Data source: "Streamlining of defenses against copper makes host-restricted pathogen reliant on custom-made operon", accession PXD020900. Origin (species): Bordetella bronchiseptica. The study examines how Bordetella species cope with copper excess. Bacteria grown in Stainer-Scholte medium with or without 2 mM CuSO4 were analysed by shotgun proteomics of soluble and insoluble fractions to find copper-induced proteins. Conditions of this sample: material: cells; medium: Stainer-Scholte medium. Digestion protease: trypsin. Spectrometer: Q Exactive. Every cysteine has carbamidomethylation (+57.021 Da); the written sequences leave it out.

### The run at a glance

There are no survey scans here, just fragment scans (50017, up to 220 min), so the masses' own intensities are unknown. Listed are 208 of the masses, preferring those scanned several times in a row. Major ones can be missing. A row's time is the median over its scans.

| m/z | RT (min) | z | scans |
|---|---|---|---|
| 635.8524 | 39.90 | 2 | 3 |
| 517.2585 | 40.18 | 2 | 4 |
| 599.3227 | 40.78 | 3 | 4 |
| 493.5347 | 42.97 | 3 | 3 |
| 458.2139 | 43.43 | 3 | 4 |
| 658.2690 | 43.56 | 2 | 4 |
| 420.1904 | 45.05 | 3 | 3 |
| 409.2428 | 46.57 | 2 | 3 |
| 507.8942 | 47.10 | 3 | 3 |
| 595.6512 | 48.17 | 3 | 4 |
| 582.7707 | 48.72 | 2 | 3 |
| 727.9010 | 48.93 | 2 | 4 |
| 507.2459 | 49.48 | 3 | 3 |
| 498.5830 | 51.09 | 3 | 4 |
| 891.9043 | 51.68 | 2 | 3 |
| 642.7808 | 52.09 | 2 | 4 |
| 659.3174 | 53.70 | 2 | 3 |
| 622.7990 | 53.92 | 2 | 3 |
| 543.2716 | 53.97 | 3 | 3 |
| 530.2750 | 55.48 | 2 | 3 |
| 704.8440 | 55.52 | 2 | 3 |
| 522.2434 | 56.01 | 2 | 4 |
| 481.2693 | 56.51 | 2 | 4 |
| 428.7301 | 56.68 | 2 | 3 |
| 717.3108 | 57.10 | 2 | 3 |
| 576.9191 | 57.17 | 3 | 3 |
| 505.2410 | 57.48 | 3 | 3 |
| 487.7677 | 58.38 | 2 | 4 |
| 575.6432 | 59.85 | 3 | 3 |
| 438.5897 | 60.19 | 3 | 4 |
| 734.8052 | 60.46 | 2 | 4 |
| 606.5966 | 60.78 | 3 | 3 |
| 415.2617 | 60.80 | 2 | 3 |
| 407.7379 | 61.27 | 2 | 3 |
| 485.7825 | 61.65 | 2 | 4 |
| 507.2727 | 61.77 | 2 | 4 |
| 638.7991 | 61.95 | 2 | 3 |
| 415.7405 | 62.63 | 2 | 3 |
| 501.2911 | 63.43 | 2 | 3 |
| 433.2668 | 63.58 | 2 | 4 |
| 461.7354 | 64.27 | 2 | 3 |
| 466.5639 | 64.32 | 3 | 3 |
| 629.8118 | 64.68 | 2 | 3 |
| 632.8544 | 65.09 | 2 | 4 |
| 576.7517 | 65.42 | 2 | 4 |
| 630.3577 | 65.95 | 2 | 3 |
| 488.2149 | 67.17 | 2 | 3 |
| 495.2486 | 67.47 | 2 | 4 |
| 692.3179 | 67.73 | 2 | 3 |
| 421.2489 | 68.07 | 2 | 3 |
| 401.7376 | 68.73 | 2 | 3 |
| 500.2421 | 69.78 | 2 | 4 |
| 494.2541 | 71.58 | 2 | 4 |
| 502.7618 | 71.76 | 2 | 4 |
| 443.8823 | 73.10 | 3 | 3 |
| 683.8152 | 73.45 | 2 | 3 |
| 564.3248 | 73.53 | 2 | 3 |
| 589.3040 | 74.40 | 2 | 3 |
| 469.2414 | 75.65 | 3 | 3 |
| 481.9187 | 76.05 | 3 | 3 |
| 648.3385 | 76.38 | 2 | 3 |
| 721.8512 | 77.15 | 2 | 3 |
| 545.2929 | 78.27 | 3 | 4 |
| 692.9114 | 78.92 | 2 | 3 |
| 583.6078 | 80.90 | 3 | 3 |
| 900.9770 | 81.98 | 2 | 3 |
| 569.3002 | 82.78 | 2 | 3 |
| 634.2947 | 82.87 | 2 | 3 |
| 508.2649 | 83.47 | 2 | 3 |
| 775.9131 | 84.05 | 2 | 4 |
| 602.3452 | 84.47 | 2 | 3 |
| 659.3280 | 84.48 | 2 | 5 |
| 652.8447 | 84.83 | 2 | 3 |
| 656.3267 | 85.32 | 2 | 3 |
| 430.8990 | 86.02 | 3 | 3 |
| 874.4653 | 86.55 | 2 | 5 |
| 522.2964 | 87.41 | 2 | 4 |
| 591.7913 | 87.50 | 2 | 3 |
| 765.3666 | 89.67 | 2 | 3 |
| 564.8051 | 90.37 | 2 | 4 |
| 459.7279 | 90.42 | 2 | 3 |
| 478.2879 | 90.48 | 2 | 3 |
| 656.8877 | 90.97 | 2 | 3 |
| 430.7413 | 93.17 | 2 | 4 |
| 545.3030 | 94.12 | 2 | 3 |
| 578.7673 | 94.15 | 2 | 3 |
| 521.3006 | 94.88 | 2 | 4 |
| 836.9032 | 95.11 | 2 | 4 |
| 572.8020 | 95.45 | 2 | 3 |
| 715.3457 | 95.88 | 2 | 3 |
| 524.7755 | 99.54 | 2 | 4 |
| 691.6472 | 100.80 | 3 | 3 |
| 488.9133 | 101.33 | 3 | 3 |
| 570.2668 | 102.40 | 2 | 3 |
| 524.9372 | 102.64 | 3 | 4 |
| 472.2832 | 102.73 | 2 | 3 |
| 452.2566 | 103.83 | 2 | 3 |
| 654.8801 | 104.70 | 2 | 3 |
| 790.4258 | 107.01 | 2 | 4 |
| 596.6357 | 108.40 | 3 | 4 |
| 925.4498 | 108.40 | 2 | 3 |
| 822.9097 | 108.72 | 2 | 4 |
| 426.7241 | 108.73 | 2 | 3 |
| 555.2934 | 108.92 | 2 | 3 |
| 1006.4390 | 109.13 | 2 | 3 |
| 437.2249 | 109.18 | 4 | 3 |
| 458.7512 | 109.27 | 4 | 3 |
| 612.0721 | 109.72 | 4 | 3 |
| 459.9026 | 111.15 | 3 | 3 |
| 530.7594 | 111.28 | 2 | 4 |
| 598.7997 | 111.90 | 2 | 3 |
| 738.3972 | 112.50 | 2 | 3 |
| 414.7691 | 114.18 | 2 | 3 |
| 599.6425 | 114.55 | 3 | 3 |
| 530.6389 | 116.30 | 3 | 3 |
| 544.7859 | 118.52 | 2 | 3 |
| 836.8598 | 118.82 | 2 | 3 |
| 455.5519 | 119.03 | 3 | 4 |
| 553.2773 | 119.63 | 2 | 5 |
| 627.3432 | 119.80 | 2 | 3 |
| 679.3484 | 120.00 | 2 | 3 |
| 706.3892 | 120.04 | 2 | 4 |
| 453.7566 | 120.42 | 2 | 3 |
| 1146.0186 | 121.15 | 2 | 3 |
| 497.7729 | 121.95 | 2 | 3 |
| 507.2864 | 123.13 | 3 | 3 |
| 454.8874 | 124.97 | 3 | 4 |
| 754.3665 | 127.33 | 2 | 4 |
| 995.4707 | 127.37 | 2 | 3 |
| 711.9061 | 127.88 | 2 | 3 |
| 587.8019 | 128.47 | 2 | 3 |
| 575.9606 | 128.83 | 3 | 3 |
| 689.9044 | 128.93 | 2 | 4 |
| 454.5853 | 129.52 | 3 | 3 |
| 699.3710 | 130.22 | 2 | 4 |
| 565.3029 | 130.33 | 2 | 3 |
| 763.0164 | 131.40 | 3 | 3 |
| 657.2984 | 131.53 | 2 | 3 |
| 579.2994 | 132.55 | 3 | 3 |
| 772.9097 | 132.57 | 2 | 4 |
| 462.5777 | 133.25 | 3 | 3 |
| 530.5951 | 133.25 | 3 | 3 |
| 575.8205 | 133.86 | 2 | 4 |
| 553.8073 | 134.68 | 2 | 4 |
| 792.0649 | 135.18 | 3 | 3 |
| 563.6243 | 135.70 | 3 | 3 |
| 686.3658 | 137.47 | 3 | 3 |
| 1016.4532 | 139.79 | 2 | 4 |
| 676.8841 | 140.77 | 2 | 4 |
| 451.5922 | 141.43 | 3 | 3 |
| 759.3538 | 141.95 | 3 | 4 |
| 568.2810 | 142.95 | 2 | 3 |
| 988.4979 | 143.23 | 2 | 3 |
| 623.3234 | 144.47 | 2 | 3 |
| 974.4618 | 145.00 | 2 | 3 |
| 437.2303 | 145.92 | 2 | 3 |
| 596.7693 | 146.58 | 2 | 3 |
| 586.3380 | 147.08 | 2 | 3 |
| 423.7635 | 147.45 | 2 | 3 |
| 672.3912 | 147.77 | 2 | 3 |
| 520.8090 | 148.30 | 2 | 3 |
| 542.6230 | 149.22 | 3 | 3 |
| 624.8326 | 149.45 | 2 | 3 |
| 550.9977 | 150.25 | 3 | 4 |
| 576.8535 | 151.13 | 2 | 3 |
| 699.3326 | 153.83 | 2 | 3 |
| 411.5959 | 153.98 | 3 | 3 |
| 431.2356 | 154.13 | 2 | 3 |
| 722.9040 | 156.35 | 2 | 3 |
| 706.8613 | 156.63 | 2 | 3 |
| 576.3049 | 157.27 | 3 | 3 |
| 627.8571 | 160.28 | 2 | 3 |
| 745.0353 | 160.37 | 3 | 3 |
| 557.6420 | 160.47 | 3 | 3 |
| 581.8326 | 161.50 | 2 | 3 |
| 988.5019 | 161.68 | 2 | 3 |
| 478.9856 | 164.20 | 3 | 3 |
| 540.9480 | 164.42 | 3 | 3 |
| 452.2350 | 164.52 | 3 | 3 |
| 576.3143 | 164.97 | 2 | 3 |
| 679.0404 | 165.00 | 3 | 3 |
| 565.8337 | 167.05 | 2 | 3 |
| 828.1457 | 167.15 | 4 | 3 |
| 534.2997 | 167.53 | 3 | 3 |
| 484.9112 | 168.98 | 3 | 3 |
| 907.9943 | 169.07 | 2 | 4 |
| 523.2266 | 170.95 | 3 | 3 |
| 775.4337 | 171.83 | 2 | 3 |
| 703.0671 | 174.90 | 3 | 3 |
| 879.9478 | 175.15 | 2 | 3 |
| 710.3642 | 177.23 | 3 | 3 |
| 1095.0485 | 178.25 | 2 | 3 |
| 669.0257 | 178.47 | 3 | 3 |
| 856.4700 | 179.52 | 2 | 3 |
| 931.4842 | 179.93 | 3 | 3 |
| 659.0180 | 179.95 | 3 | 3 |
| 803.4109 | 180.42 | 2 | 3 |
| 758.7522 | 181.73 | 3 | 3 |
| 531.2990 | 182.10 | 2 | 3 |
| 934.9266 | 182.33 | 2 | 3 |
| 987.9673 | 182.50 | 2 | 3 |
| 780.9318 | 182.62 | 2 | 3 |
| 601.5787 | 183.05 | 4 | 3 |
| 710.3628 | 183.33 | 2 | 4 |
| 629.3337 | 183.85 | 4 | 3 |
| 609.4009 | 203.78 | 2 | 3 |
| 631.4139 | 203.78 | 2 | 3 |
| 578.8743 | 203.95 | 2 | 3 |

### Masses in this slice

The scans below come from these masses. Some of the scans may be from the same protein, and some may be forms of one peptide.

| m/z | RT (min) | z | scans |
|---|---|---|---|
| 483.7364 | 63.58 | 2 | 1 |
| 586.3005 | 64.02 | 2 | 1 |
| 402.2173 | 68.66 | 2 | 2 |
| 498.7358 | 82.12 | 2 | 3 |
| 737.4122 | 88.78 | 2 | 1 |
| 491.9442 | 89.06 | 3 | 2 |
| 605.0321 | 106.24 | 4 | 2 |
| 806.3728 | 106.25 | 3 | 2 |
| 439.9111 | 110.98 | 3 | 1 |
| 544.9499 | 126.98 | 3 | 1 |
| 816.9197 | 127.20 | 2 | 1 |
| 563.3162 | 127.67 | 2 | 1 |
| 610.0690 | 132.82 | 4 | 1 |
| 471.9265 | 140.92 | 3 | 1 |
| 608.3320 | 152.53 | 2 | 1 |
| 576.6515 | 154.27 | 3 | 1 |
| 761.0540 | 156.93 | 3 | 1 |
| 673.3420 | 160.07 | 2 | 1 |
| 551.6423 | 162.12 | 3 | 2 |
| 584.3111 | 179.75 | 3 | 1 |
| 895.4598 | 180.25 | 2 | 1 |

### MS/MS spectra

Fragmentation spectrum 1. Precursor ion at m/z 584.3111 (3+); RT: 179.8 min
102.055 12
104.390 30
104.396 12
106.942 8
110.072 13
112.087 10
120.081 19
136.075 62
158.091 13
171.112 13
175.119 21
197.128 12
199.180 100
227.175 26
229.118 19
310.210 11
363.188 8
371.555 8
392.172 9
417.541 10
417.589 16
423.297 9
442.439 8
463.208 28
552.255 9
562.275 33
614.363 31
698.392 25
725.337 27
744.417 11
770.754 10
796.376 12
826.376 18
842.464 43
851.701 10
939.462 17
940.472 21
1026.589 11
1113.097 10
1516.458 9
Labelled peaks: 112.087: imm R-NH3 | 136.075: imm Y | 158.091: y1-NH3+ | 175.119: y1+ | 392.172: y3+ | 463.208: y4+ | 562.275: y5+ | 614.363: b6+ | 725.337: y6+ | 796.376: y7+ | 842.464: b8+ | 1026.589: b10+
ID: RLGSTVLDLAYVACGR - 0.99
From: Inositol-1-monophosphatase (L490_1502, A0ABR4R913)

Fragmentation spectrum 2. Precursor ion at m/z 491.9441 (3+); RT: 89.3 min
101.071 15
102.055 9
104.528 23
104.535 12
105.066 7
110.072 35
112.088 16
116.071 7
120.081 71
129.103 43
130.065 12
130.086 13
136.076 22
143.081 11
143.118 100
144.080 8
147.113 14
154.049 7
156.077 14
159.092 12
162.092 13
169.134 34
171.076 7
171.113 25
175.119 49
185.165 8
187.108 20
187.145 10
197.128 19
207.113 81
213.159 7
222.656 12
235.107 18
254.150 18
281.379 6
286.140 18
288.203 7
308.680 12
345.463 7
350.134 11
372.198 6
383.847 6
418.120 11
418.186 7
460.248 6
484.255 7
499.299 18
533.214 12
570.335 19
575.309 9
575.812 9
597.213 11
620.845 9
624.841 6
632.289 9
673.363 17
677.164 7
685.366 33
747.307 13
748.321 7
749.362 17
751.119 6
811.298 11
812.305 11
Labelled peaks: 105.066: b2-NH3++ | 112.088: imm R-NH3 | 120.081: imm F | 175.119: y1+ | 222.656: y3++ | 308.680: y5++ | 575.309: y10++ | 575.812: y10++ M+1 | 624.841: y11++ | 673.363: y12++
ID: KPVGIFTDGDLRR - 0.99
From: Sugar isomerase, KpsF/GutQ family (L490_4324, A0ABR4RL73)

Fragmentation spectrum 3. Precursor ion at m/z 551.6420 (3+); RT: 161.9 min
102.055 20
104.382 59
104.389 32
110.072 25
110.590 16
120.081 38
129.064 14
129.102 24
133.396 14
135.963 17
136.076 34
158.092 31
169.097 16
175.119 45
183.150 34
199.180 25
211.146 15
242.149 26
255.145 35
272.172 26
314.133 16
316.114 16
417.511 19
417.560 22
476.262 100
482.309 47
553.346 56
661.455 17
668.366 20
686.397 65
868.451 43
Labelled peaks: 102.055: imm E | 110.072: imm H | 158.092: y1-NH3+ | 169.097: int PA | 175.119: y1+ | 183.150: int LP-CO | 211.146: int LP | 255.145: y2-NH3+ | 272.172: y2+ | 316.114: int AED | 476.262: b5+ | 482.309: y4+ | 553.346: y5+ | 668.366: y6+ | 686.397: b7+ | 868.451: y8+
ID: HGPALPIVAEDAPLPR - 0.99
From: Sugar isomerase, KpsF/GutQ family (L490_4324, A0ABR4RL73)

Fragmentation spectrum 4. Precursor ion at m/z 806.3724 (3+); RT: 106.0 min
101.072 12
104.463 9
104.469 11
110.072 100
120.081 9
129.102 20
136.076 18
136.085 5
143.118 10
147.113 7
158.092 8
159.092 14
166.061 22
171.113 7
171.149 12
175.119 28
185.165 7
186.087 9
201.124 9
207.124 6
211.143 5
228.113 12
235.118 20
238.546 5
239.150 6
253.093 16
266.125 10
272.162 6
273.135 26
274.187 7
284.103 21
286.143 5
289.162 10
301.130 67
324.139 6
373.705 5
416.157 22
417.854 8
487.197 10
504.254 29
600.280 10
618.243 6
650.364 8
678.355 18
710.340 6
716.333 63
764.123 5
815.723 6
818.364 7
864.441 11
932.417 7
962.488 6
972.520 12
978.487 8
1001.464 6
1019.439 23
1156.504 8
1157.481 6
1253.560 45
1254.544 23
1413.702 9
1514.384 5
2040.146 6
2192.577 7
Labelled peaks: 101.072: imm Q | 110.072: imm H | 136.076: imm Y | 143.118: int LG-CO | 158.092: y1-NH3+ | 159.092: imm W | 171.113: int LG | 175.119: y1+ | 186.087: int QG | 207.124: int PH-CO | 235.118: int PH | 253.093: int HD | 266.125: int GAH | 273.135: a2+ | 301.130: b2+ | 416.157: b3+ | 487.197: b4+ | 504.254: y5+ | 600.280: b5+ | 716.333: y7+ | 932.417: y9+ | 978.487: b9+ | 1019.439: y10+ | 1156.504: y11+ | 1253.560: y12+
ID: YHDALLGAHWPHSTDPDQGSGR - 0.99
From: Inositol-1-monophosphatase (L490_1502, A0ABR4R913)

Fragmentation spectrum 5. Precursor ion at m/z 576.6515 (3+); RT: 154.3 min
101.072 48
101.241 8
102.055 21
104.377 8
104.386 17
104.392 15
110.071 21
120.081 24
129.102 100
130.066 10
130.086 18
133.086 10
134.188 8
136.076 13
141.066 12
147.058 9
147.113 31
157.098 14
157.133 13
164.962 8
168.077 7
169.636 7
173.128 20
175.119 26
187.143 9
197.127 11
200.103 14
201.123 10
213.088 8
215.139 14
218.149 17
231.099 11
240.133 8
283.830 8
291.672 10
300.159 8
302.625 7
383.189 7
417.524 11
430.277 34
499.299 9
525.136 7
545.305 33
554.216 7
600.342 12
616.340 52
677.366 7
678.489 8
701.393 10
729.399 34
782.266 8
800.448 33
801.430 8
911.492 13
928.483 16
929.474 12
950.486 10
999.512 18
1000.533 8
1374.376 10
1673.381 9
Labelled peaks: 101.072: imm Q | 102.055: imm E | 175.119: y1+ | 291.672: b5-H2O++ | 300.159: y6-NH3++ | 430.277: y4+ | 499.299: b4+ | 545.305: y5+ | 600.342: b5+ | 616.340: y6+ | 911.492: y9-NH3+ | 928.483: b8+ | 999.512: b9+
ID: RTLQTEAQAIADLAAR - 0.99
From: Sugar isomerase, KpsF/GutQ family (L490_4324, A0ABR4RL73)

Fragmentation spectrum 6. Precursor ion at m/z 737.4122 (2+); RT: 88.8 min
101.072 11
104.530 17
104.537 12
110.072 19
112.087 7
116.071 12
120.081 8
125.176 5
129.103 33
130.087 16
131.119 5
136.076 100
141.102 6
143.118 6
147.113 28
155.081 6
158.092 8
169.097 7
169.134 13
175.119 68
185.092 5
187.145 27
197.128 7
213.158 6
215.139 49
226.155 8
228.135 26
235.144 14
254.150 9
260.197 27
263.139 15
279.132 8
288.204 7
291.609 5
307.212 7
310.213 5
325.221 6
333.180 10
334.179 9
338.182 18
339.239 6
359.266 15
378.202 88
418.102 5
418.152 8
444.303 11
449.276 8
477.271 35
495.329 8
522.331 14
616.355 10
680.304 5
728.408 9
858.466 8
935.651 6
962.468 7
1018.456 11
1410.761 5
Labelled peaks: 112.087: imm R-NH3 | 120.081: imm F | 158.092: y1-NH3+ | 175.119: y1+ | 226.155: b2+ | 307.212: b3-H2O+ | 325.221: b3+ | 444.303: y3+ | 495.329: b5+ | 616.355: y5+ | 728.408: p-H2O++ | 858.466: b8+ | 962.468: y8-NH3+
ID: KPVGIFTDGDLRR - 0.98
From: Sugar isomerase, KpsF/GutQ family (L490_4324, A0ABR4RL73)

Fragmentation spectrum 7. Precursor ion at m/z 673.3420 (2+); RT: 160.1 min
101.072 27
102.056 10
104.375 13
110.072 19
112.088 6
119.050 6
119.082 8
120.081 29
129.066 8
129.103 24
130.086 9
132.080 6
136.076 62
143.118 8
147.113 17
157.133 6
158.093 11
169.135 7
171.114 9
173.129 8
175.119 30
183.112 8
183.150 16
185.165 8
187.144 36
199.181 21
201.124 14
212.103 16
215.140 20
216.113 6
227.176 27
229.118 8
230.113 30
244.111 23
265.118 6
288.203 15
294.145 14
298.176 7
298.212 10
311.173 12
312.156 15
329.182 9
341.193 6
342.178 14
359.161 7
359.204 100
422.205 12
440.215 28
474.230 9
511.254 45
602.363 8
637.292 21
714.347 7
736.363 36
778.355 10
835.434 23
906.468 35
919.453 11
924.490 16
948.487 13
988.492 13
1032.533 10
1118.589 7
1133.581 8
Labelled peaks: 101.072: imm Q | 112.088: imm R-NH3 | 136.076: imm Y | 143.118: int AV-CO | 158.093: y1-NH3+ | 171.114: int AV | 173.129: int VT-CO | 175.119: y1+ | 183.112: a2+ | 201.124: int VT | 212.103: int TQ-H2O | 230.113: int TQ | 294.145: b3-H2O+ | 311.173: int VTQ-H2O | 312.156: b3+ | 329.182: int VTQ | 341.193: y3-H2O+ | 342.178: y3-NH3+ | 359.204: y3+ | 422.205: b4-H2O+ | 440.215: b4+ | 474.230: y4+ | 511.254: b5+ | 637.292: y5+ | 736.363: y6+ | 835.434: y7+ | 906.468: y8+
ID: [-17.0265]-QVTQAVVYDPSR - 0.99
From: Inositol-1-monophosphatase (L490_1502, A0ABR4R913)

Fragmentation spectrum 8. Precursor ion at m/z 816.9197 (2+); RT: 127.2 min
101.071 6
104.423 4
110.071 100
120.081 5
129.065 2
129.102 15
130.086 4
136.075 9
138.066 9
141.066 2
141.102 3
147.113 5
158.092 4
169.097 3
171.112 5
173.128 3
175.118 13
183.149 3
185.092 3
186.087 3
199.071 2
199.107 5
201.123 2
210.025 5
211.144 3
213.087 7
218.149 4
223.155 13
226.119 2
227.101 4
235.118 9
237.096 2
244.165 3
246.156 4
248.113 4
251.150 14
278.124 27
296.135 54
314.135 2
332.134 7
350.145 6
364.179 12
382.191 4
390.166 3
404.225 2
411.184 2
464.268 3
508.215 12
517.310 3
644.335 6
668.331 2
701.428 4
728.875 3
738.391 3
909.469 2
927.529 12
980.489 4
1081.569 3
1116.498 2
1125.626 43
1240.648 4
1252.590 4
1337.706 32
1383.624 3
Labelled peaks: 110.071: imm H | 141.066: b2-H2O+ | 158.092: y1-NH3+ | 171.112: int PT-CO | 175.118: y1+ | 185.092: int PD-CO | 199.107: int PT | 213.087: int PD | 227.101: int PE | 235.118: int HP | 246.156: y2+ | 278.124: b3-H2O+ | 296.135: b3+ | 314.135: int DPT | 350.145: int HPD | 404.225: y4+ | 464.268: y9++ | 508.215: b5+ | 517.310: y5+ | 701.428: y7+ | 728.875: y14-H2O++ | 927.529: y9+ | 1125.626: y11+ | 1240.648: y12+ | 1337.706: y13+
ID: SAHPDPTPEAILASAR - 0.99
From: Sugar isomerase, KpsF/GutQ family (L490_4324, A0ABR4RL73)

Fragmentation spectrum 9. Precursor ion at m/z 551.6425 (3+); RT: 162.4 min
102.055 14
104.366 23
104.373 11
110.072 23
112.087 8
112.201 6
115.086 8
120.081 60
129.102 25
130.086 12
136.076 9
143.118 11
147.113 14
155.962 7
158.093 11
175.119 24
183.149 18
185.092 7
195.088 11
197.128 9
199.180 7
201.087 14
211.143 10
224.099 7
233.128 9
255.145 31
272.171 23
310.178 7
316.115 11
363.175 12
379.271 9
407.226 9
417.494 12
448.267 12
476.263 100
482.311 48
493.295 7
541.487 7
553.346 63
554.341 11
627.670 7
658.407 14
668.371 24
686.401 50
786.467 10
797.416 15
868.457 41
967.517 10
The same precursor as scan 3. Shared peaks include that scan's b5+, b7+, y1+, y2+, y4+, y5+, y6+ and y8+.
Labelled peaks: 102.055: imm E | 110.072: imm H | 112.087: imm R-NH3 | 158.093: y1-NH3+ | 175.119: y1+ | 183.149: int LP-CO | 195.088: b2+ | 201.087: int AE | 211.143: int LP | 255.145: y2-NH3+ | 272.171: y2+ | 316.115: int AED | 363.175: b4+ | 448.267: a5+ | 476.263: b5+ | 482.311: y4+ | 553.346: y5+ | 658.407: a7+ | 668.371: y6+ | 686.401: b7+ | 797.416: y7+ | 868.457: y8+ | 967.517: y9+
ID: HGPALPIVAEDAPLPR - 0.99
From: Sugar isomerase, KpsF/GutQ family (L490_4324, A0ABR4RL73)

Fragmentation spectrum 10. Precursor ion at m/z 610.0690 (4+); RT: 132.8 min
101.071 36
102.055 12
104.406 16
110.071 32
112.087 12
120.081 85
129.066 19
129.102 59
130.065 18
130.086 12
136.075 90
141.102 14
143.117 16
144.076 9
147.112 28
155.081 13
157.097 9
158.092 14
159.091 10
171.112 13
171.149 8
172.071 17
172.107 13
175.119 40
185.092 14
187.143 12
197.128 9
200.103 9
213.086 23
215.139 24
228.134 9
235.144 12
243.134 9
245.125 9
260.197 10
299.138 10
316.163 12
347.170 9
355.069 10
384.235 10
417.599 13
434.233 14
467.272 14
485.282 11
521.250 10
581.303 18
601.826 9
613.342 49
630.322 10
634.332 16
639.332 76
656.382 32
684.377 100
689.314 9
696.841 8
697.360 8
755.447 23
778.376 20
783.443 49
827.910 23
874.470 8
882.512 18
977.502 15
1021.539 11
Labelled peaks: 101.071: imm Q | 102.055: imm E | 112.087: imm R-NH3 | 120.081: imm F | 136.075: imm Y | 143.117: int AV-CO | 157.097: int PS-CO | 158.092: y1-NH3+ | 171.112: int AV | 172.107: int QA-CO | 175.119: y1+ | 185.092: int PS | 200.103: int QA | 213.086: int DP | 215.139: int EL-CO | 228.134: int QV | 243.134: int EL | 245.125: y2-NH3+ | 316.163: y3-NH3+ | 384.235: b3+ | 434.233: y4+ | 467.272: b4-H2O+ | 485.282: b4+ | 581.303: y5+ | 613.342: b5+ | 630.322: y11-H2O++ | 639.332: y11++ | 656.382: a6+ | 684.377: b6+ | 696.841: y12++ | 697.360: int PSRNEL | 755.447: a7+ | 778.376: y13++ | 783.443: b7+ | 827.910: y14++ | 882.512: b8+
ID: RQVTQAVVYDPSRNELFTASR - 0.99
From: Inositol-1-monophosphatase (L490_1502, A0ABR4R913)

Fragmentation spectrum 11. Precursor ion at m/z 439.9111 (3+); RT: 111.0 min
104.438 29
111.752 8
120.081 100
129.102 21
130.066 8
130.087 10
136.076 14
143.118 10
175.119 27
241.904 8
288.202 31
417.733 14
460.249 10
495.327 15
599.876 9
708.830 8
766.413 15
Relative to scan 6, this peptide measures about 156.10 Da lighter. The peaks in common include scan 6's b5+ and y1+. Shifted by that mass: that scan's y3+ to 288.202 (y2+ here), y5+ to 460.249 (y4+ here).
Labelled peaks: 120.081: imm F | 175.119: y1+ | 288.202: y2+ | 460.249: y4+ | 495.327: b5+
ID: KPVGIFTDGDLR - 0.90
From: Sugar isomerase, KpsF/GutQ family (L490_4324, A0ABR4RL73)

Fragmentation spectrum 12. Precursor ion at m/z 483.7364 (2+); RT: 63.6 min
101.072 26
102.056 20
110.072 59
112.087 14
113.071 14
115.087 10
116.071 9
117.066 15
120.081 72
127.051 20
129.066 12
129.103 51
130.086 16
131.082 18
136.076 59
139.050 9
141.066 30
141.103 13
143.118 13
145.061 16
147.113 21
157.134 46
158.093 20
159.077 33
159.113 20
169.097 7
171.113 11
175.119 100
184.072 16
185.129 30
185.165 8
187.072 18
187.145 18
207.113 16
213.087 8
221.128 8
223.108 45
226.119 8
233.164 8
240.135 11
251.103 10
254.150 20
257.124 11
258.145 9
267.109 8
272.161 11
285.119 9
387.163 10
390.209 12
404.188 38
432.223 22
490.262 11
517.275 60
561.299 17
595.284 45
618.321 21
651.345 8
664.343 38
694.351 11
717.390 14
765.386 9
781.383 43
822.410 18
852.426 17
Labelled peaks: 112.087: imm R-NH3 | 117.066: a2+ | 120.081: imm F | 127.051: b2-H2O+ | 145.061: b2+ | 158.093: y1-NH3+ | 175.119: y1+ | 184.072: b3-H2O+ | 285.119: b4-H2O+ | 387.163: y3-NH3+ | 404.188: y3+ | 517.275: y4+ | 664.343: y5+ | 765.386: y6+ | 822.410: y7+
ID: GSGTFLNDR - 0.99
From: Inositol-1-monophosphatase (L490_1502, A0ABR4R913)
Likely interfering peptide: LASVYGAER/2 at m/z 483.26, with 185.129: b2+ | 272.161: b3+ | 432.223: y4+ | 595.284: y5+ | 694.351: y6+ | 781.383: y7+ | 852.426: y8+

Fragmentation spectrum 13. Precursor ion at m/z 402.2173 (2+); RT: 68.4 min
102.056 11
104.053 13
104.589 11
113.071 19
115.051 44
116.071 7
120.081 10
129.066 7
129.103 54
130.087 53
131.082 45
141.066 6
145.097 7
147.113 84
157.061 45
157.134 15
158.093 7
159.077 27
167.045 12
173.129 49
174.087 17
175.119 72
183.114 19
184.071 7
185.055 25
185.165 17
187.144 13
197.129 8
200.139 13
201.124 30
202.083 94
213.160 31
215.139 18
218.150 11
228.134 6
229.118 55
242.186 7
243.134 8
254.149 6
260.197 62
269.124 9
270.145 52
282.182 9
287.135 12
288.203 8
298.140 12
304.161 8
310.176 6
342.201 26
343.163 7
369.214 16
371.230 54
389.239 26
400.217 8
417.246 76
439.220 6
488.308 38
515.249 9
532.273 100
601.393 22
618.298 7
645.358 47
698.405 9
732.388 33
Labelled peaks: 102.056: imm E | 131.082: a2+ | 141.066: b2-H2O+ | 158.093: y1-NH3+ | 159.077: b2+ | 175.119: y1+ | 254.149: b3-H2O+ | 287.135: y2-NH3+ | 304.161: y2+ | 342.201: int LDL | 400.217: y3-NH3+ | 417.246: y3+ | 515.249: y4-NH3+ | 532.273: y4+ | 645.358: y5+ | 732.388: y6+
ID: ASLDLER - 0.98
From: Inositol-1-monophosphatase (L490_1502, A0ABR4R913)

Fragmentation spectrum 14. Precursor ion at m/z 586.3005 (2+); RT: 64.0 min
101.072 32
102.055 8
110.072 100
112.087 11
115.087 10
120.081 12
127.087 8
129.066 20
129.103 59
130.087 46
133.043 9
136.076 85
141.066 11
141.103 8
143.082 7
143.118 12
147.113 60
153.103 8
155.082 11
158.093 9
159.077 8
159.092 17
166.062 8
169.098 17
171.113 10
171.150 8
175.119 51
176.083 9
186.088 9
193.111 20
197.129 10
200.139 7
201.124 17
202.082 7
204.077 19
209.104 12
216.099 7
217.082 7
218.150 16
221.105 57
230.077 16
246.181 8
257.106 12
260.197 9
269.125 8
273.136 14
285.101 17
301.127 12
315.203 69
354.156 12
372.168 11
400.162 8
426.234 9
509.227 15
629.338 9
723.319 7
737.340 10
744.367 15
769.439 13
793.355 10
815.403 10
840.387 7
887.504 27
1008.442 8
Labelled peaks: 110.072: imm H | 129.103: y1-H2O+ | 130.087: y1-NH3+ | 147.113: y1+ | 221.105: b2-CH4SO+ | 257.106: a2+ | 260.197: y2+ | 285.101: b2+ | 354.156: a3+ | 887.504: y8+
ID: M[+15.9949]HPMLNTAIK - 0.90
From: Inositol-1-monophosphatase (L490_1502, A0ABR4R913)
Likely interfering peptide: GANDADWQPAK/2 at m/z 586.77, with 129.066: b2+ | 218.150: y2+ | 315.203: y3+ | 629.338: y5+ | 744.367: y6+ | 815.403: y7+

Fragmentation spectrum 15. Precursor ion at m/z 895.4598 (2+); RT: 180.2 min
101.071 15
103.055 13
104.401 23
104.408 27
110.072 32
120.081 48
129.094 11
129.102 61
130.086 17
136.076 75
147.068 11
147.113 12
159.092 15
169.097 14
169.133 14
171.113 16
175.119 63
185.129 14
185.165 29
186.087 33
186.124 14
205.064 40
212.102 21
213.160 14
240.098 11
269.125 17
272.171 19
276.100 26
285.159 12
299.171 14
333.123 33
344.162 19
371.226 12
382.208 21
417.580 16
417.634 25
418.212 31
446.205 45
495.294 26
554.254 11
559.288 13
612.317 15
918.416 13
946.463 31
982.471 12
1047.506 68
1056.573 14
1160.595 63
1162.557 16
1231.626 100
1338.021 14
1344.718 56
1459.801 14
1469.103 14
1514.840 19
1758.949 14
Labelled peaks: 175.119: y1+ | 186.087: int GAG | 205.064: b2+ | 212.102: b3-CH4SO+ | 269.125: b4-CH4SO+ | 276.100: b3+ | 299.171: int GAGL | 333.123: b4+ | 382.208: b5-CH4SO+ | 418.212: a5+ | 446.205: b5+ | 495.294: b6-CH4SO+ | 559.288: b6+ | 612.317: b7-H2O+ | 946.463: y9+ | 1047.506: y10+ | 1160.595: y11+ | 1231.626: y12+ | 1344.718: y13+ | 1514.840: y15+
ID: M[+15.9949]GAGLIAITGNAESELAR - 0.99
From: Sugar isomerase, KpsF/GutQ family (L490_4324, A0ABR4RL73)

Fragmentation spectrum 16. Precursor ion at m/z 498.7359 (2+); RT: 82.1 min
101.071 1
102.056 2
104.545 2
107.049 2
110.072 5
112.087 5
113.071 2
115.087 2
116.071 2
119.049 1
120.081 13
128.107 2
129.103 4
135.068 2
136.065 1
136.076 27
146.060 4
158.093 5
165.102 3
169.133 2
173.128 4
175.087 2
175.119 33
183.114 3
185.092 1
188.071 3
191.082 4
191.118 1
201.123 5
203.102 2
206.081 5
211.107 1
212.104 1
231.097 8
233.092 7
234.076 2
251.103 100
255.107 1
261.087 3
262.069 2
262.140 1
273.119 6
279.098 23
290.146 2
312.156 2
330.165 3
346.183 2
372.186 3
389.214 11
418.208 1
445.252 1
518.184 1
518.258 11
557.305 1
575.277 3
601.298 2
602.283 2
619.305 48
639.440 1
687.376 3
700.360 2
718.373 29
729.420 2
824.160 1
Labelled peaks: 102.056: imm E | 112.087: imm R-NH3 | 136.076: imm Y | 158.093: y1-NH3+ | 173.128: int VT-CO | 175.119: y1+ | 183.114: int VT-H2O | 201.123: int VT | 203.102: int TE-CO | 231.097: int TE | 251.103: a2+ | 261.087: b2-H2O+ | 273.119: y2-NH3+ | 279.098: b2+ | 290.146: y2+ | 312.156: int VTE-H2O | 330.165: int VTE | 372.186: y3-NH3+ | 389.214: y3+ | 518.258: y4+ | 601.298: y5-H2O+ | 602.283: y5-NH3+ | 619.305: y5+ | 700.360: y6-H2O+ | 718.373: y6+
ID: DYVTEVDR - 0.99
From: Inositol-1-monophosphatase (L490_1502, A0ABR4R913)

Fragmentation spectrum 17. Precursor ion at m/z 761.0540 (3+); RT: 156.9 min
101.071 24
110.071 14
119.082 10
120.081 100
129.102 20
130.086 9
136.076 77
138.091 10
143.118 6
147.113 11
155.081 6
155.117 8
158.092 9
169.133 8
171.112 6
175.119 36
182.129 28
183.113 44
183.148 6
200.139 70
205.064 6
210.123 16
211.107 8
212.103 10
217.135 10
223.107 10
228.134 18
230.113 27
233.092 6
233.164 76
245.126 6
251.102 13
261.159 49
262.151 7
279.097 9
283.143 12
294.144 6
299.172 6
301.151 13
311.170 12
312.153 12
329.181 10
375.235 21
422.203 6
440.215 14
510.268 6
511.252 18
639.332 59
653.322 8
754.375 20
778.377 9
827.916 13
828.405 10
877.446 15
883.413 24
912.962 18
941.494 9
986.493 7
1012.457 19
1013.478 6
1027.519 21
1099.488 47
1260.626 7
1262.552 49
Compared with scan 10, this peptide measures about 156.11 Da lighter. The peaks in common include that scan's y1+, y11++, y13++ and y14++. Moved by the same mass: scan 10's b3+ to 228.134 (b2+ here), b4+ to 329.181 (b3+ here).
Labelled peaks: 101.071: a1+ | 120.081: imm F | 136.076: imm Y | 143.118: int AV-CO | 158.092: y1-NH3+ | 171.112: int AV | 175.119: y1+ | 200.139: a2+ | 210.123: b2-H2O+ | 211.107: b2-NH3+ | 212.103: int TQ-H2O | 228.134: b2+ | 230.113: int TQ | 245.126: y2-NH3+ | 251.102: int YD-CO | 262.151: y2+ | 279.097: int YD | 299.172: int QAV | 301.151: int TQA | 311.170: b3-H2O+ | 312.153: b3-NH3+ | 329.181: b3+ | 440.215: b4-NH3+ | 510.268: b5-H2O+ | 511.252: b5-NH3+ | 639.332: y11++ | 778.377: y13++ | 827.916: y14++ | 877.446: y15++ | 912.962: y16++ | 986.493: b9-H2O+ | 1027.519: y18++ | 1260.626: y11-NH3+
ID: QVTQAVVYDPSRNELFTASR - 0.90
From: Inositol-1-monophosphatase (L490_1502, A0ABR4R913)
Likely interfering peptide: LFYSEETYDLSR/2 at m/z 761.85, with 261.159: b2+ | 375.235: y3+ | 653.322: y5+ | 754.375: y6+ | 883.413: y7+ | 1012.457: y8+ | 1099.488: y9+ | 1262.552: y10+

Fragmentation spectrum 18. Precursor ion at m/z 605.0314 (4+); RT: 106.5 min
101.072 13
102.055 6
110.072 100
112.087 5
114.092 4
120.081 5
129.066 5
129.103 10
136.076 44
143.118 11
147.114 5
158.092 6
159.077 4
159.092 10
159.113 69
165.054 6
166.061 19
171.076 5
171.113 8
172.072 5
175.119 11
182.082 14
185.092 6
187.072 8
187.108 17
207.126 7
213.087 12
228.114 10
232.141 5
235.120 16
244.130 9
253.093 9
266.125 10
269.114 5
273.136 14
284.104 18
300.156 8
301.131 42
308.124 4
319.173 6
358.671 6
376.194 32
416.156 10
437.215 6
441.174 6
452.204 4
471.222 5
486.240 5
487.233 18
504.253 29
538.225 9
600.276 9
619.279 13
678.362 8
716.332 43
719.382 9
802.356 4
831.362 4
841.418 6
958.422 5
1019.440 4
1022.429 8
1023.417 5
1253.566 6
The same neutral mass as scan 4, in a different charge state. Shared peaks include that scan's b2+, b3+, b5+, y1+, y5+, y7+ and y10+.
Labelled peaks: 101.072: imm Q | 110.072: imm H | 112.087: imm R-NH3 | 129.066: int GA | 136.076: imm Y | 143.118: int LG-CO | 158.092: y1-NH3+ | 159.077: int DA-CO | 159.092: imm W | 171.113: int LG | 175.119: y1+ | 185.092: int DP-CO | 187.072: int DA | 207.126: int PH-CO | 213.087: int DP | 232.141: y2+ | 235.120: int PH | 253.093: int HD | 266.125: int GAH | 273.136: a2+ | 300.156: int DAL | 301.131: b2+ | 319.173: y3+ | 358.671: y7++ | 376.194: y4+ | 416.156: b3+ | 437.215: int HDAL | 441.174: int HSTD | 452.204: int GAHW | 486.240: y5-H2O+ | 504.253: y5+ | 538.225: int PHSTD | 600.276: b5+ | 619.279: y6+ | 716.332: y7+ | 831.362: y8+ | 841.418: b8+ | 1019.440: y10+
ID: YHDALLGAHWPHSTDPDQGSGR - 0.99
From: Inositol-1-monophosphatase (L490_1502, A0ABR4R913)

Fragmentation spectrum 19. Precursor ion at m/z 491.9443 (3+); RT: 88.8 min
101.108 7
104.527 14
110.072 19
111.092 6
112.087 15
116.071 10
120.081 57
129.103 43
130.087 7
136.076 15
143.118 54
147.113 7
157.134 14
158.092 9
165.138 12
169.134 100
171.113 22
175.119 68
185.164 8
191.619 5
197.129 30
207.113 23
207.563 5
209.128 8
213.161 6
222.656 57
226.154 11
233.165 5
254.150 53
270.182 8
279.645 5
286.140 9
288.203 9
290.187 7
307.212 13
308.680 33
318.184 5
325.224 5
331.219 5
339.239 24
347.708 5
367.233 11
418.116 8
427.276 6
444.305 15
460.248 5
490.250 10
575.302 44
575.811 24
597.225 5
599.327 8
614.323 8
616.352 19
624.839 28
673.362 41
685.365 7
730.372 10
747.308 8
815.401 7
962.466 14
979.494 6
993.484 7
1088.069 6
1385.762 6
The same precursor as scan 2. The peaks in common include scan 2's y1+, y3++, y5++, y10++, y11++ and y12++.
Labelled peaks: 101.108: a1+ | 112.087: imm R-NH3 | 120.081: imm F | 143.118: int GI-CO | 158.092: y1-NH3+ | 169.134: int PV-CO | 171.113: int GI | 175.119: y1+ | 197.129: int PV | 209.128: b2-NH3+ | 222.656: y3++ | 226.154: b2+ | 254.150: int PVG | 270.182: int VGI | 286.140: int GDL | 307.212: b3-H2O+ | 308.680: y5++ | 325.224: b3+ | 331.219: y2+ | 367.233: int PVGI | 427.276: y3-NH3+ | 444.305: y3+ | 490.250: y8++ | 575.302: y10++ | 599.327: y5-NH3+ | 616.352: y5+ | 624.839: y11++ | 673.362: y12++ | 815.401: y7-NH3+ | 962.466: y8-NH3+ | 979.494: y8+
ID: KPVGIFTDGDLRR - 0.99
From: Sugar isomerase, KpsF/GutQ family (L490_4324, A0ABR4RL73)

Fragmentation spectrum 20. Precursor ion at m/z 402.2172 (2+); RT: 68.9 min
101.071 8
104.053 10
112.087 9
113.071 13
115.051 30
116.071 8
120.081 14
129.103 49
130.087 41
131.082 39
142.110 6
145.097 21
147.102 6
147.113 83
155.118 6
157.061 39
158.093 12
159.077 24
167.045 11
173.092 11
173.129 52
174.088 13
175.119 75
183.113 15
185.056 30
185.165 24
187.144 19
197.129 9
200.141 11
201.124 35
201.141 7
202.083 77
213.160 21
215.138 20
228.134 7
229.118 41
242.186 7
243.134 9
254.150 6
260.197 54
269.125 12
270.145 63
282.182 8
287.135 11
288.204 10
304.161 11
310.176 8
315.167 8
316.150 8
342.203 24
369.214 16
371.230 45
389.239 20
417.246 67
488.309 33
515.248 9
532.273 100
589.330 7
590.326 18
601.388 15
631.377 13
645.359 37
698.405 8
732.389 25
Same precursor as scan 13. Recurring here: scan 13's b2+, y1+, y2+, y3+, y4+, y5+ and y6+.
Labelled peaks: 112.087: imm R-NH3 | 131.082: a2+ | 158.093: y1-NH3+ | 159.077: b2+ | 175.119: y1+ | 254.150: b3-H2O+ | 287.135: y2-NH3+ | 304.161: y2+ | 316.150: int SLD | 342.203: int LDL | 417.246: y3+ | 515.248: y4-NH3+ | 532.273: y4+ | 645.359: y5+ | 732.389: y6+
ID: ASLDLER - 0.98
From: Inositol-1-monophosphatase (L490_1502, A0ABR4R913)
Likely interfering peptide: SNIVEIK/2 at m/z 401.74, with 147.113: y1+ | 202.083: b2+ | 260.197: y2+ | 315.167: b3+ | 389.239: y3+ | 488.309: y4+ | 601.388: y5+

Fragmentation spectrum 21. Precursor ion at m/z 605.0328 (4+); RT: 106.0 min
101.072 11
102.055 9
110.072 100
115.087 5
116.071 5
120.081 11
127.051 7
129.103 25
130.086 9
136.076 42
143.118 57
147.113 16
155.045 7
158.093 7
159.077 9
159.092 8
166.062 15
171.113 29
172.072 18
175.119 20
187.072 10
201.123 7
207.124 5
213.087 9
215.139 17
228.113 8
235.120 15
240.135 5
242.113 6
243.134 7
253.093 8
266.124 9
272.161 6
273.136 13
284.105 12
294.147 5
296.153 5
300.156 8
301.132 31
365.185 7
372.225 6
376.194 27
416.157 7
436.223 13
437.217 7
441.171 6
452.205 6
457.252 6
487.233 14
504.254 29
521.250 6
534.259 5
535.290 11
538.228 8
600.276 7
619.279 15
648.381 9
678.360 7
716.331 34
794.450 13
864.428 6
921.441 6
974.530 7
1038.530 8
Same precursor as scan 18. The peaks in common include that scan's b2+, b3+, b5+, y1+, y4+, y5+, y6+ and y7+.
Labelled peaks: 101.072: imm Q | 110.072: imm H | 136.076: imm Y | 158.093: y1-NH3+ | 159.077: int DA-CO | 159.092: imm W | 175.119: y1+ | 187.072: int DA | 207.124: int PH-CO | 213.087: int DP | 235.120: int PH | 253.093: int HD | 266.124: int GAH | 273.136: a2+ | 300.156: int DAL | 301.132: b2+ | 376.194: y4+ | 416.157: b3+ | 437.217: int HDAL | 441.171: int HSTD | 452.205: int GAHW | 487.233: y5-NH3+ | 504.254: y5+ | 538.228: int PHSTD | 600.276: b5+ | 619.279: y6+ | 716.331: y7+
ID: YHDALLGAHWPHSTDPDQGSGR - 0.90
From: Inositol-1-monophosphatase (L490_1502, A0ABR4R913)
Likely interfering peptide: AVTGTMLVAAM[+15.9949]K/2 at m/z 604.83, with 147.113: y1+ | 171.113: b2+ | 272.161: b3+ | 294.147: y2+ | 365.185: y3+ | 436.223: y4+ | 535.290: y5+ | 1038.530: y10+

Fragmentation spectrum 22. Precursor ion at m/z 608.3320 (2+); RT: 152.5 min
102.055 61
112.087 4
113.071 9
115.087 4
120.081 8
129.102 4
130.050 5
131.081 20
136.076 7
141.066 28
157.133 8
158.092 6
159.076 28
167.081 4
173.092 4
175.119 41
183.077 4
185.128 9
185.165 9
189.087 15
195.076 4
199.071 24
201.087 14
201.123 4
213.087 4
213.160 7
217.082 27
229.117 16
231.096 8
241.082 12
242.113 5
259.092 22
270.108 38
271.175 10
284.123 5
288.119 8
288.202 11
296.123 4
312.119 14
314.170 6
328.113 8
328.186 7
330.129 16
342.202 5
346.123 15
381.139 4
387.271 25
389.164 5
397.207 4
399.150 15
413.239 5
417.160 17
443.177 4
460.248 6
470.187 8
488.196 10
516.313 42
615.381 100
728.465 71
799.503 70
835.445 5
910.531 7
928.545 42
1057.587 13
Labelled peaks: 102.055: imm E | 112.087: imm R-NH3 | 131.081: a2+ | 141.066: b2-H2O+ | 157.133: int AI-CO | 158.092: y1-NH3+ | 159.076: b2+ | 173.092: int EA-CO | 175.119: y1+ | 183.077: int EA-H2O | 185.128: int AI | 185.165: int IV-CO | 189.087: int SE-CO | 199.071: int SE-H2O | 201.087: int EA | 201.123: int VE-CO | 213.160: int IV | 217.082: int SE | 229.117: int VE | 231.096: int EE-CO | 241.082: int EE-H2O | 259.092: int EE | 270.108: b3-H2O+ | 271.175: y2-NH3+ | 288.119: b3+ | 288.202: y2+ | 312.119: int EEA-H2O | 314.170: int EAI | 328.113: int SEE-H2O | 328.186: int VEV | 330.129: int EEA | 342.202: int IVE | 346.123: int SEE | 387.271: y3+ | 389.164: a4+ | 399.150: b4-H2O+ | 413.239: int EAIV | 417.160: b4+ | 470.187: b5-H2O+ | 488.196: b5+ | 516.313: y4+ | 615.381: y5+ | 728.465: y6+ | 799.503: y7+ | 910.531: y8-H2O+ | 928.545: y8+ | 1057.587: y9+
ID: ASEEAIVEVLR - 0.99
From: Inositol-1-monophosphatase (L490_1502, A0ABR4R913)

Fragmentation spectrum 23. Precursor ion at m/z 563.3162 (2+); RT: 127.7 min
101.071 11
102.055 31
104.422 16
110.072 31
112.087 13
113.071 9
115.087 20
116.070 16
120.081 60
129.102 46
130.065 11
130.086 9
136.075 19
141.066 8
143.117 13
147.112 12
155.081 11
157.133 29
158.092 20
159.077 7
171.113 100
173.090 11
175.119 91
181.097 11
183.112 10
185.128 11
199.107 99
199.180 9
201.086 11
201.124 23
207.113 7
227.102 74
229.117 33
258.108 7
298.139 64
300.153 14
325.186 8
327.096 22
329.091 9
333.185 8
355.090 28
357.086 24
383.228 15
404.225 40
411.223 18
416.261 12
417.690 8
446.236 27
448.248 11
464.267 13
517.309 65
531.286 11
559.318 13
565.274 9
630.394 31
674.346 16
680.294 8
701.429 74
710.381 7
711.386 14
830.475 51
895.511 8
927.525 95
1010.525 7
Relative to scan 8, the neutral mass is about 507.21 Da lighter. The peaks in common include scan 8's y1+, y4+, y5+, y7+, y9+ and y9++.
Labelled peaks: 102.055: imm E | 112.087: imm R-NH3 | 141.066: int AS-H2O | 157.133: int AI-CO | 158.092: y1-NH3+ | 159.077: int AS | 171.113: a2+ | 173.090: int EA-CO | 175.119: y1+ | 181.097: b2-H2O+ | 185.128: int AI | 199.107: b2+ | 201.086: int EA | 227.102: int PE | 298.139: int PEA | 333.185: y3+ | 404.225: y4+ | 411.223: int PEAI | 464.267: y9++ | 517.309: y5+ | 630.394: y6+ | 701.429: y7+ | 830.475: y8+ | 927.525: y9+
ID: PTPEAILASAR - 0.99
From: Sugar isomerase, KpsF/GutQ family (L490_4324, A0ABR4RL73)

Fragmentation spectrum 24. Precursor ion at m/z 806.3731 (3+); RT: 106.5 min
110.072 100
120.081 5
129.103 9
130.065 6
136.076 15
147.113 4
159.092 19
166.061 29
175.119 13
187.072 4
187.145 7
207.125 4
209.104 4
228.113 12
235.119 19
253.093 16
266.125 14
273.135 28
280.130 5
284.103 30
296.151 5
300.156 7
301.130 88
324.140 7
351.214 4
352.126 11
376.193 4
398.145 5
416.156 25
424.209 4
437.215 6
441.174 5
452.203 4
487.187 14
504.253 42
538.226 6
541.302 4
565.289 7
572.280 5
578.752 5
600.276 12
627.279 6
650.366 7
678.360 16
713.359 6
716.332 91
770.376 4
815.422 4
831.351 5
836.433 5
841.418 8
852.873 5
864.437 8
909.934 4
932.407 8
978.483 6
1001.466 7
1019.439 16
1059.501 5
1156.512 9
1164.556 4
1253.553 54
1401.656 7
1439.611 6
Same neutral mass as scan 18, in a different charge state and at about the same time. Recurring here: that scan's b5+, b8+, y1+, y4+, y5+, y7+, y8+ and y10+.
Labelled peaks: 110.072: imm H | 136.076: imm Y | 159.092: imm W | 175.119: y1+ | 187.072: int DA | 207.125: int PH-CO | 209.104: int AH | 235.119: int PH | 253.093: int HD | 266.125: int GAH | 273.135: a2+ | 300.156: int DAL | 301.130: b2+ | 376.193: y4+ | 398.145: b3-H2O+ | 416.156: b3+ | 437.215: int HDAL | 441.174: int HSTD | 452.203: int GAHW | 487.187: b4+ | 504.253: y5+ | 538.226: int PHSTD | 572.280: a5+ | 578.752: y11++ | 600.276: b5+ | 627.279: y12++ | 713.359: b6+ | 716.332: y7+ | 770.376: b7+ | 831.351: y8+ | 841.418: b8+ | 852.873: y16++ | 932.407: y9+ | 978.483: b9+ | 1019.439: y10+ | 1164.556: b10+ | 1253.553: y12+
ID: YHDALLGAHWPHSTDPDQGSGR - 0.99
From: Inositol-1-monophosphatase (L490_1502, A0ABR4R913)

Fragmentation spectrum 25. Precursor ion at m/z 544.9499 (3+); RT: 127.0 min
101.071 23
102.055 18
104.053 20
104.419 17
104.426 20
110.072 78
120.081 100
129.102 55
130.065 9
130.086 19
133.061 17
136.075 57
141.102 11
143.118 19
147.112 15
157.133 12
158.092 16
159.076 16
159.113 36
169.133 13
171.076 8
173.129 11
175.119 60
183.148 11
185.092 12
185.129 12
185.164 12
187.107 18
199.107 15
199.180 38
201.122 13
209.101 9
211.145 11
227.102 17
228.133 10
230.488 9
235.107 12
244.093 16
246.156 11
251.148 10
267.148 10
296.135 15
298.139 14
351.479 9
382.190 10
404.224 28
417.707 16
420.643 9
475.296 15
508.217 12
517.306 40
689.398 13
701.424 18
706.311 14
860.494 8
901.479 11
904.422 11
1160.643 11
The same neutral mass as scan 8, in a different charge state and at about the same time. Shared peaks include scan 8's b3+, b5+, y1+, y2+, y4+, y5+ and y7+.
Labelled peaks: 102.055: imm E | 110.072: imm H | 158.092: y1-NH3+ | 159.076: b2+ | 175.119: y1+ | 246.156: y2+ | 296.135: b3+ | 298.139: int PEA | 404.224: y4+ | 508.217: b5+ | 517.306: y5+ | 701.424: y7+ | 706.311: b7+
ID: SAHPDPTPEAILASAR - 0.99
From: Sugar isomerase, KpsF/GutQ family (L490_4324, A0ABR4RL73)

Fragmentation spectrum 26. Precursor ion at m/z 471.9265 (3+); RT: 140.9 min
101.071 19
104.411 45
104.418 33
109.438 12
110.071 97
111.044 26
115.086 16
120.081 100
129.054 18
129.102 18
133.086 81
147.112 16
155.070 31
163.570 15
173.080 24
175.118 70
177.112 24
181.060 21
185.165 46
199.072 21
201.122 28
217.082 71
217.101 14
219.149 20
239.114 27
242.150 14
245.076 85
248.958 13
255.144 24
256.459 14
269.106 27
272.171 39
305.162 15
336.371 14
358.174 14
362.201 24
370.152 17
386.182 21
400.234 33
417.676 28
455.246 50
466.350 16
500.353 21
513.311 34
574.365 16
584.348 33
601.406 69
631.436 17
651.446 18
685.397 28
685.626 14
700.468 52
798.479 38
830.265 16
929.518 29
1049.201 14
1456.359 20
Labelled peaks: 101.071: imm Q | 110.071: imm H | 120.081: imm F | 175.118: y1+ | 219.149: a2+ | 255.144: y2-NH3+ | 272.171: y2+ | 370.152: int THM | 386.182: int FTH | 513.311: y4+ | 584.348: y5+ | 685.397: y6+ | 798.479: y7+ | 929.518: y8+
ID: VFTHMLTALQPR - 0.99
From: Inositol-1-monophosphatase (L490_1502, A0ABR4R913)

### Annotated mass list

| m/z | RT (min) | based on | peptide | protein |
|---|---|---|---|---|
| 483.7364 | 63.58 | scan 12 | GSGTFLNDR | Inositol-1-monophosphatase (A0ABR4R913) |
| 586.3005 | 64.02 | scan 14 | M[+15.9949]HPMLNTAIK | Inositol-1-monophosphatase (A0ABR4R913) |
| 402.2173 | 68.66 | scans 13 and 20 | ASLDLER | Inositol-1-monophosphatase (A0ABR4R913) |
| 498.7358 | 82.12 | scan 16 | DYVTEVDR | Inositol-1-monophosphatase (A0ABR4R913) |
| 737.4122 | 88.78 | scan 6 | KPVGIFTDGDLRR | Sugar isomerase, KpsF/GutQ family (A0ABR4RL73) |
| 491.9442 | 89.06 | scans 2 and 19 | KPVGIFTDGDLRR | Sugar isomerase, KpsF/GutQ family (A0ABR4RL73) |
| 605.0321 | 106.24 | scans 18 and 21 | YHDALLGAHWPHSTDPDQGSGR | Inositol-1-monophosphatase (A0ABR4R913) |
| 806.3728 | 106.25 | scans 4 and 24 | YHDALLGAHWPHSTDPDQGSGR | Inositol-1-monophosphatase (A0ABR4R913) |
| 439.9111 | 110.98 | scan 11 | KPVGIFTDGDLR | Sugar isomerase, KpsF/GutQ family (A0ABR4RL73) |
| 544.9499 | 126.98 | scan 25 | SAHPDPTPEAILASAR | Sugar isomerase, KpsF/GutQ family (A0ABR4RL73) |
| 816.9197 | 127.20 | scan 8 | SAHPDPTPEAILASAR | Sugar isomerase, KpsF/GutQ family (A0ABR4RL73) |
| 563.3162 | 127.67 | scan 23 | PTPEAILASAR | Sugar isomerase, KpsF/GutQ family (A0ABR4RL73) |
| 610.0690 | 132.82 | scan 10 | RQVTQAVVYDPSRNELFTASR | Inositol-1-monophosphatase (A0ABR4R913) |
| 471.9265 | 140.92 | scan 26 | VFTHMLTALQPR | Inositol-1-monophosphatase (A0ABR4R913) |
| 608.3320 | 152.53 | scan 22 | ASEEAIVEVLR | Inositol-1-monophosphatase (A0ABR4R913) |
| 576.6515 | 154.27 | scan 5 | RTLQTEAQAIADLAAR | Sugar isomerase, KpsF/GutQ family (A0ABR4RL73) |
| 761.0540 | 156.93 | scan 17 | QVTQAVVYDPSRNELFTASR | Inositol-1-monophosphatase (A0ABR4R913) |
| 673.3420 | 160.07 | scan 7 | [-17.0265]-QVTQAVVYDPSR | Inositol-1-monophosphatase (A0ABR4R913) |
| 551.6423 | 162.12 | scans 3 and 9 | HGPALPIVAEDAPLPR | Sugar isomerase, KpsF/GutQ family (A0ABR4RL73) |
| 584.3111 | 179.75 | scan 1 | RLGSTVLDLAYVACGR | Inositol-1-monophosphatase (A0ABR4R913) |
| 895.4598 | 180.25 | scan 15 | M[+15.9949]GAGLIAITGNAESELAR | Sugar isomerase, KpsF/GutQ family (A0ABR4RL73) |

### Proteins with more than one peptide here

- Scans 1, 4, 7, 10, 12, 13, 14, 16, 17, 18, 20, 21, 22, 24 and 26: 11 peptides of Inositol-1-monophosphatase (L490_1502, A0ABR4R913). These scans cover residues 1-10, 22-28, 38-56, 109-138, 148-169, 182-197 and 247-258 of its 260 residues.
- Scans 2, 3, 5, 6, 8, 9, 11, 15, 19, 23 and 25: 7 peptides of Sugar isomerase, KpsF/GutQ family (L490_4324, A0ABR4RL73). These scans cover residues 2-33, 122-139, 212-227 and 248-260 of its 329 residues.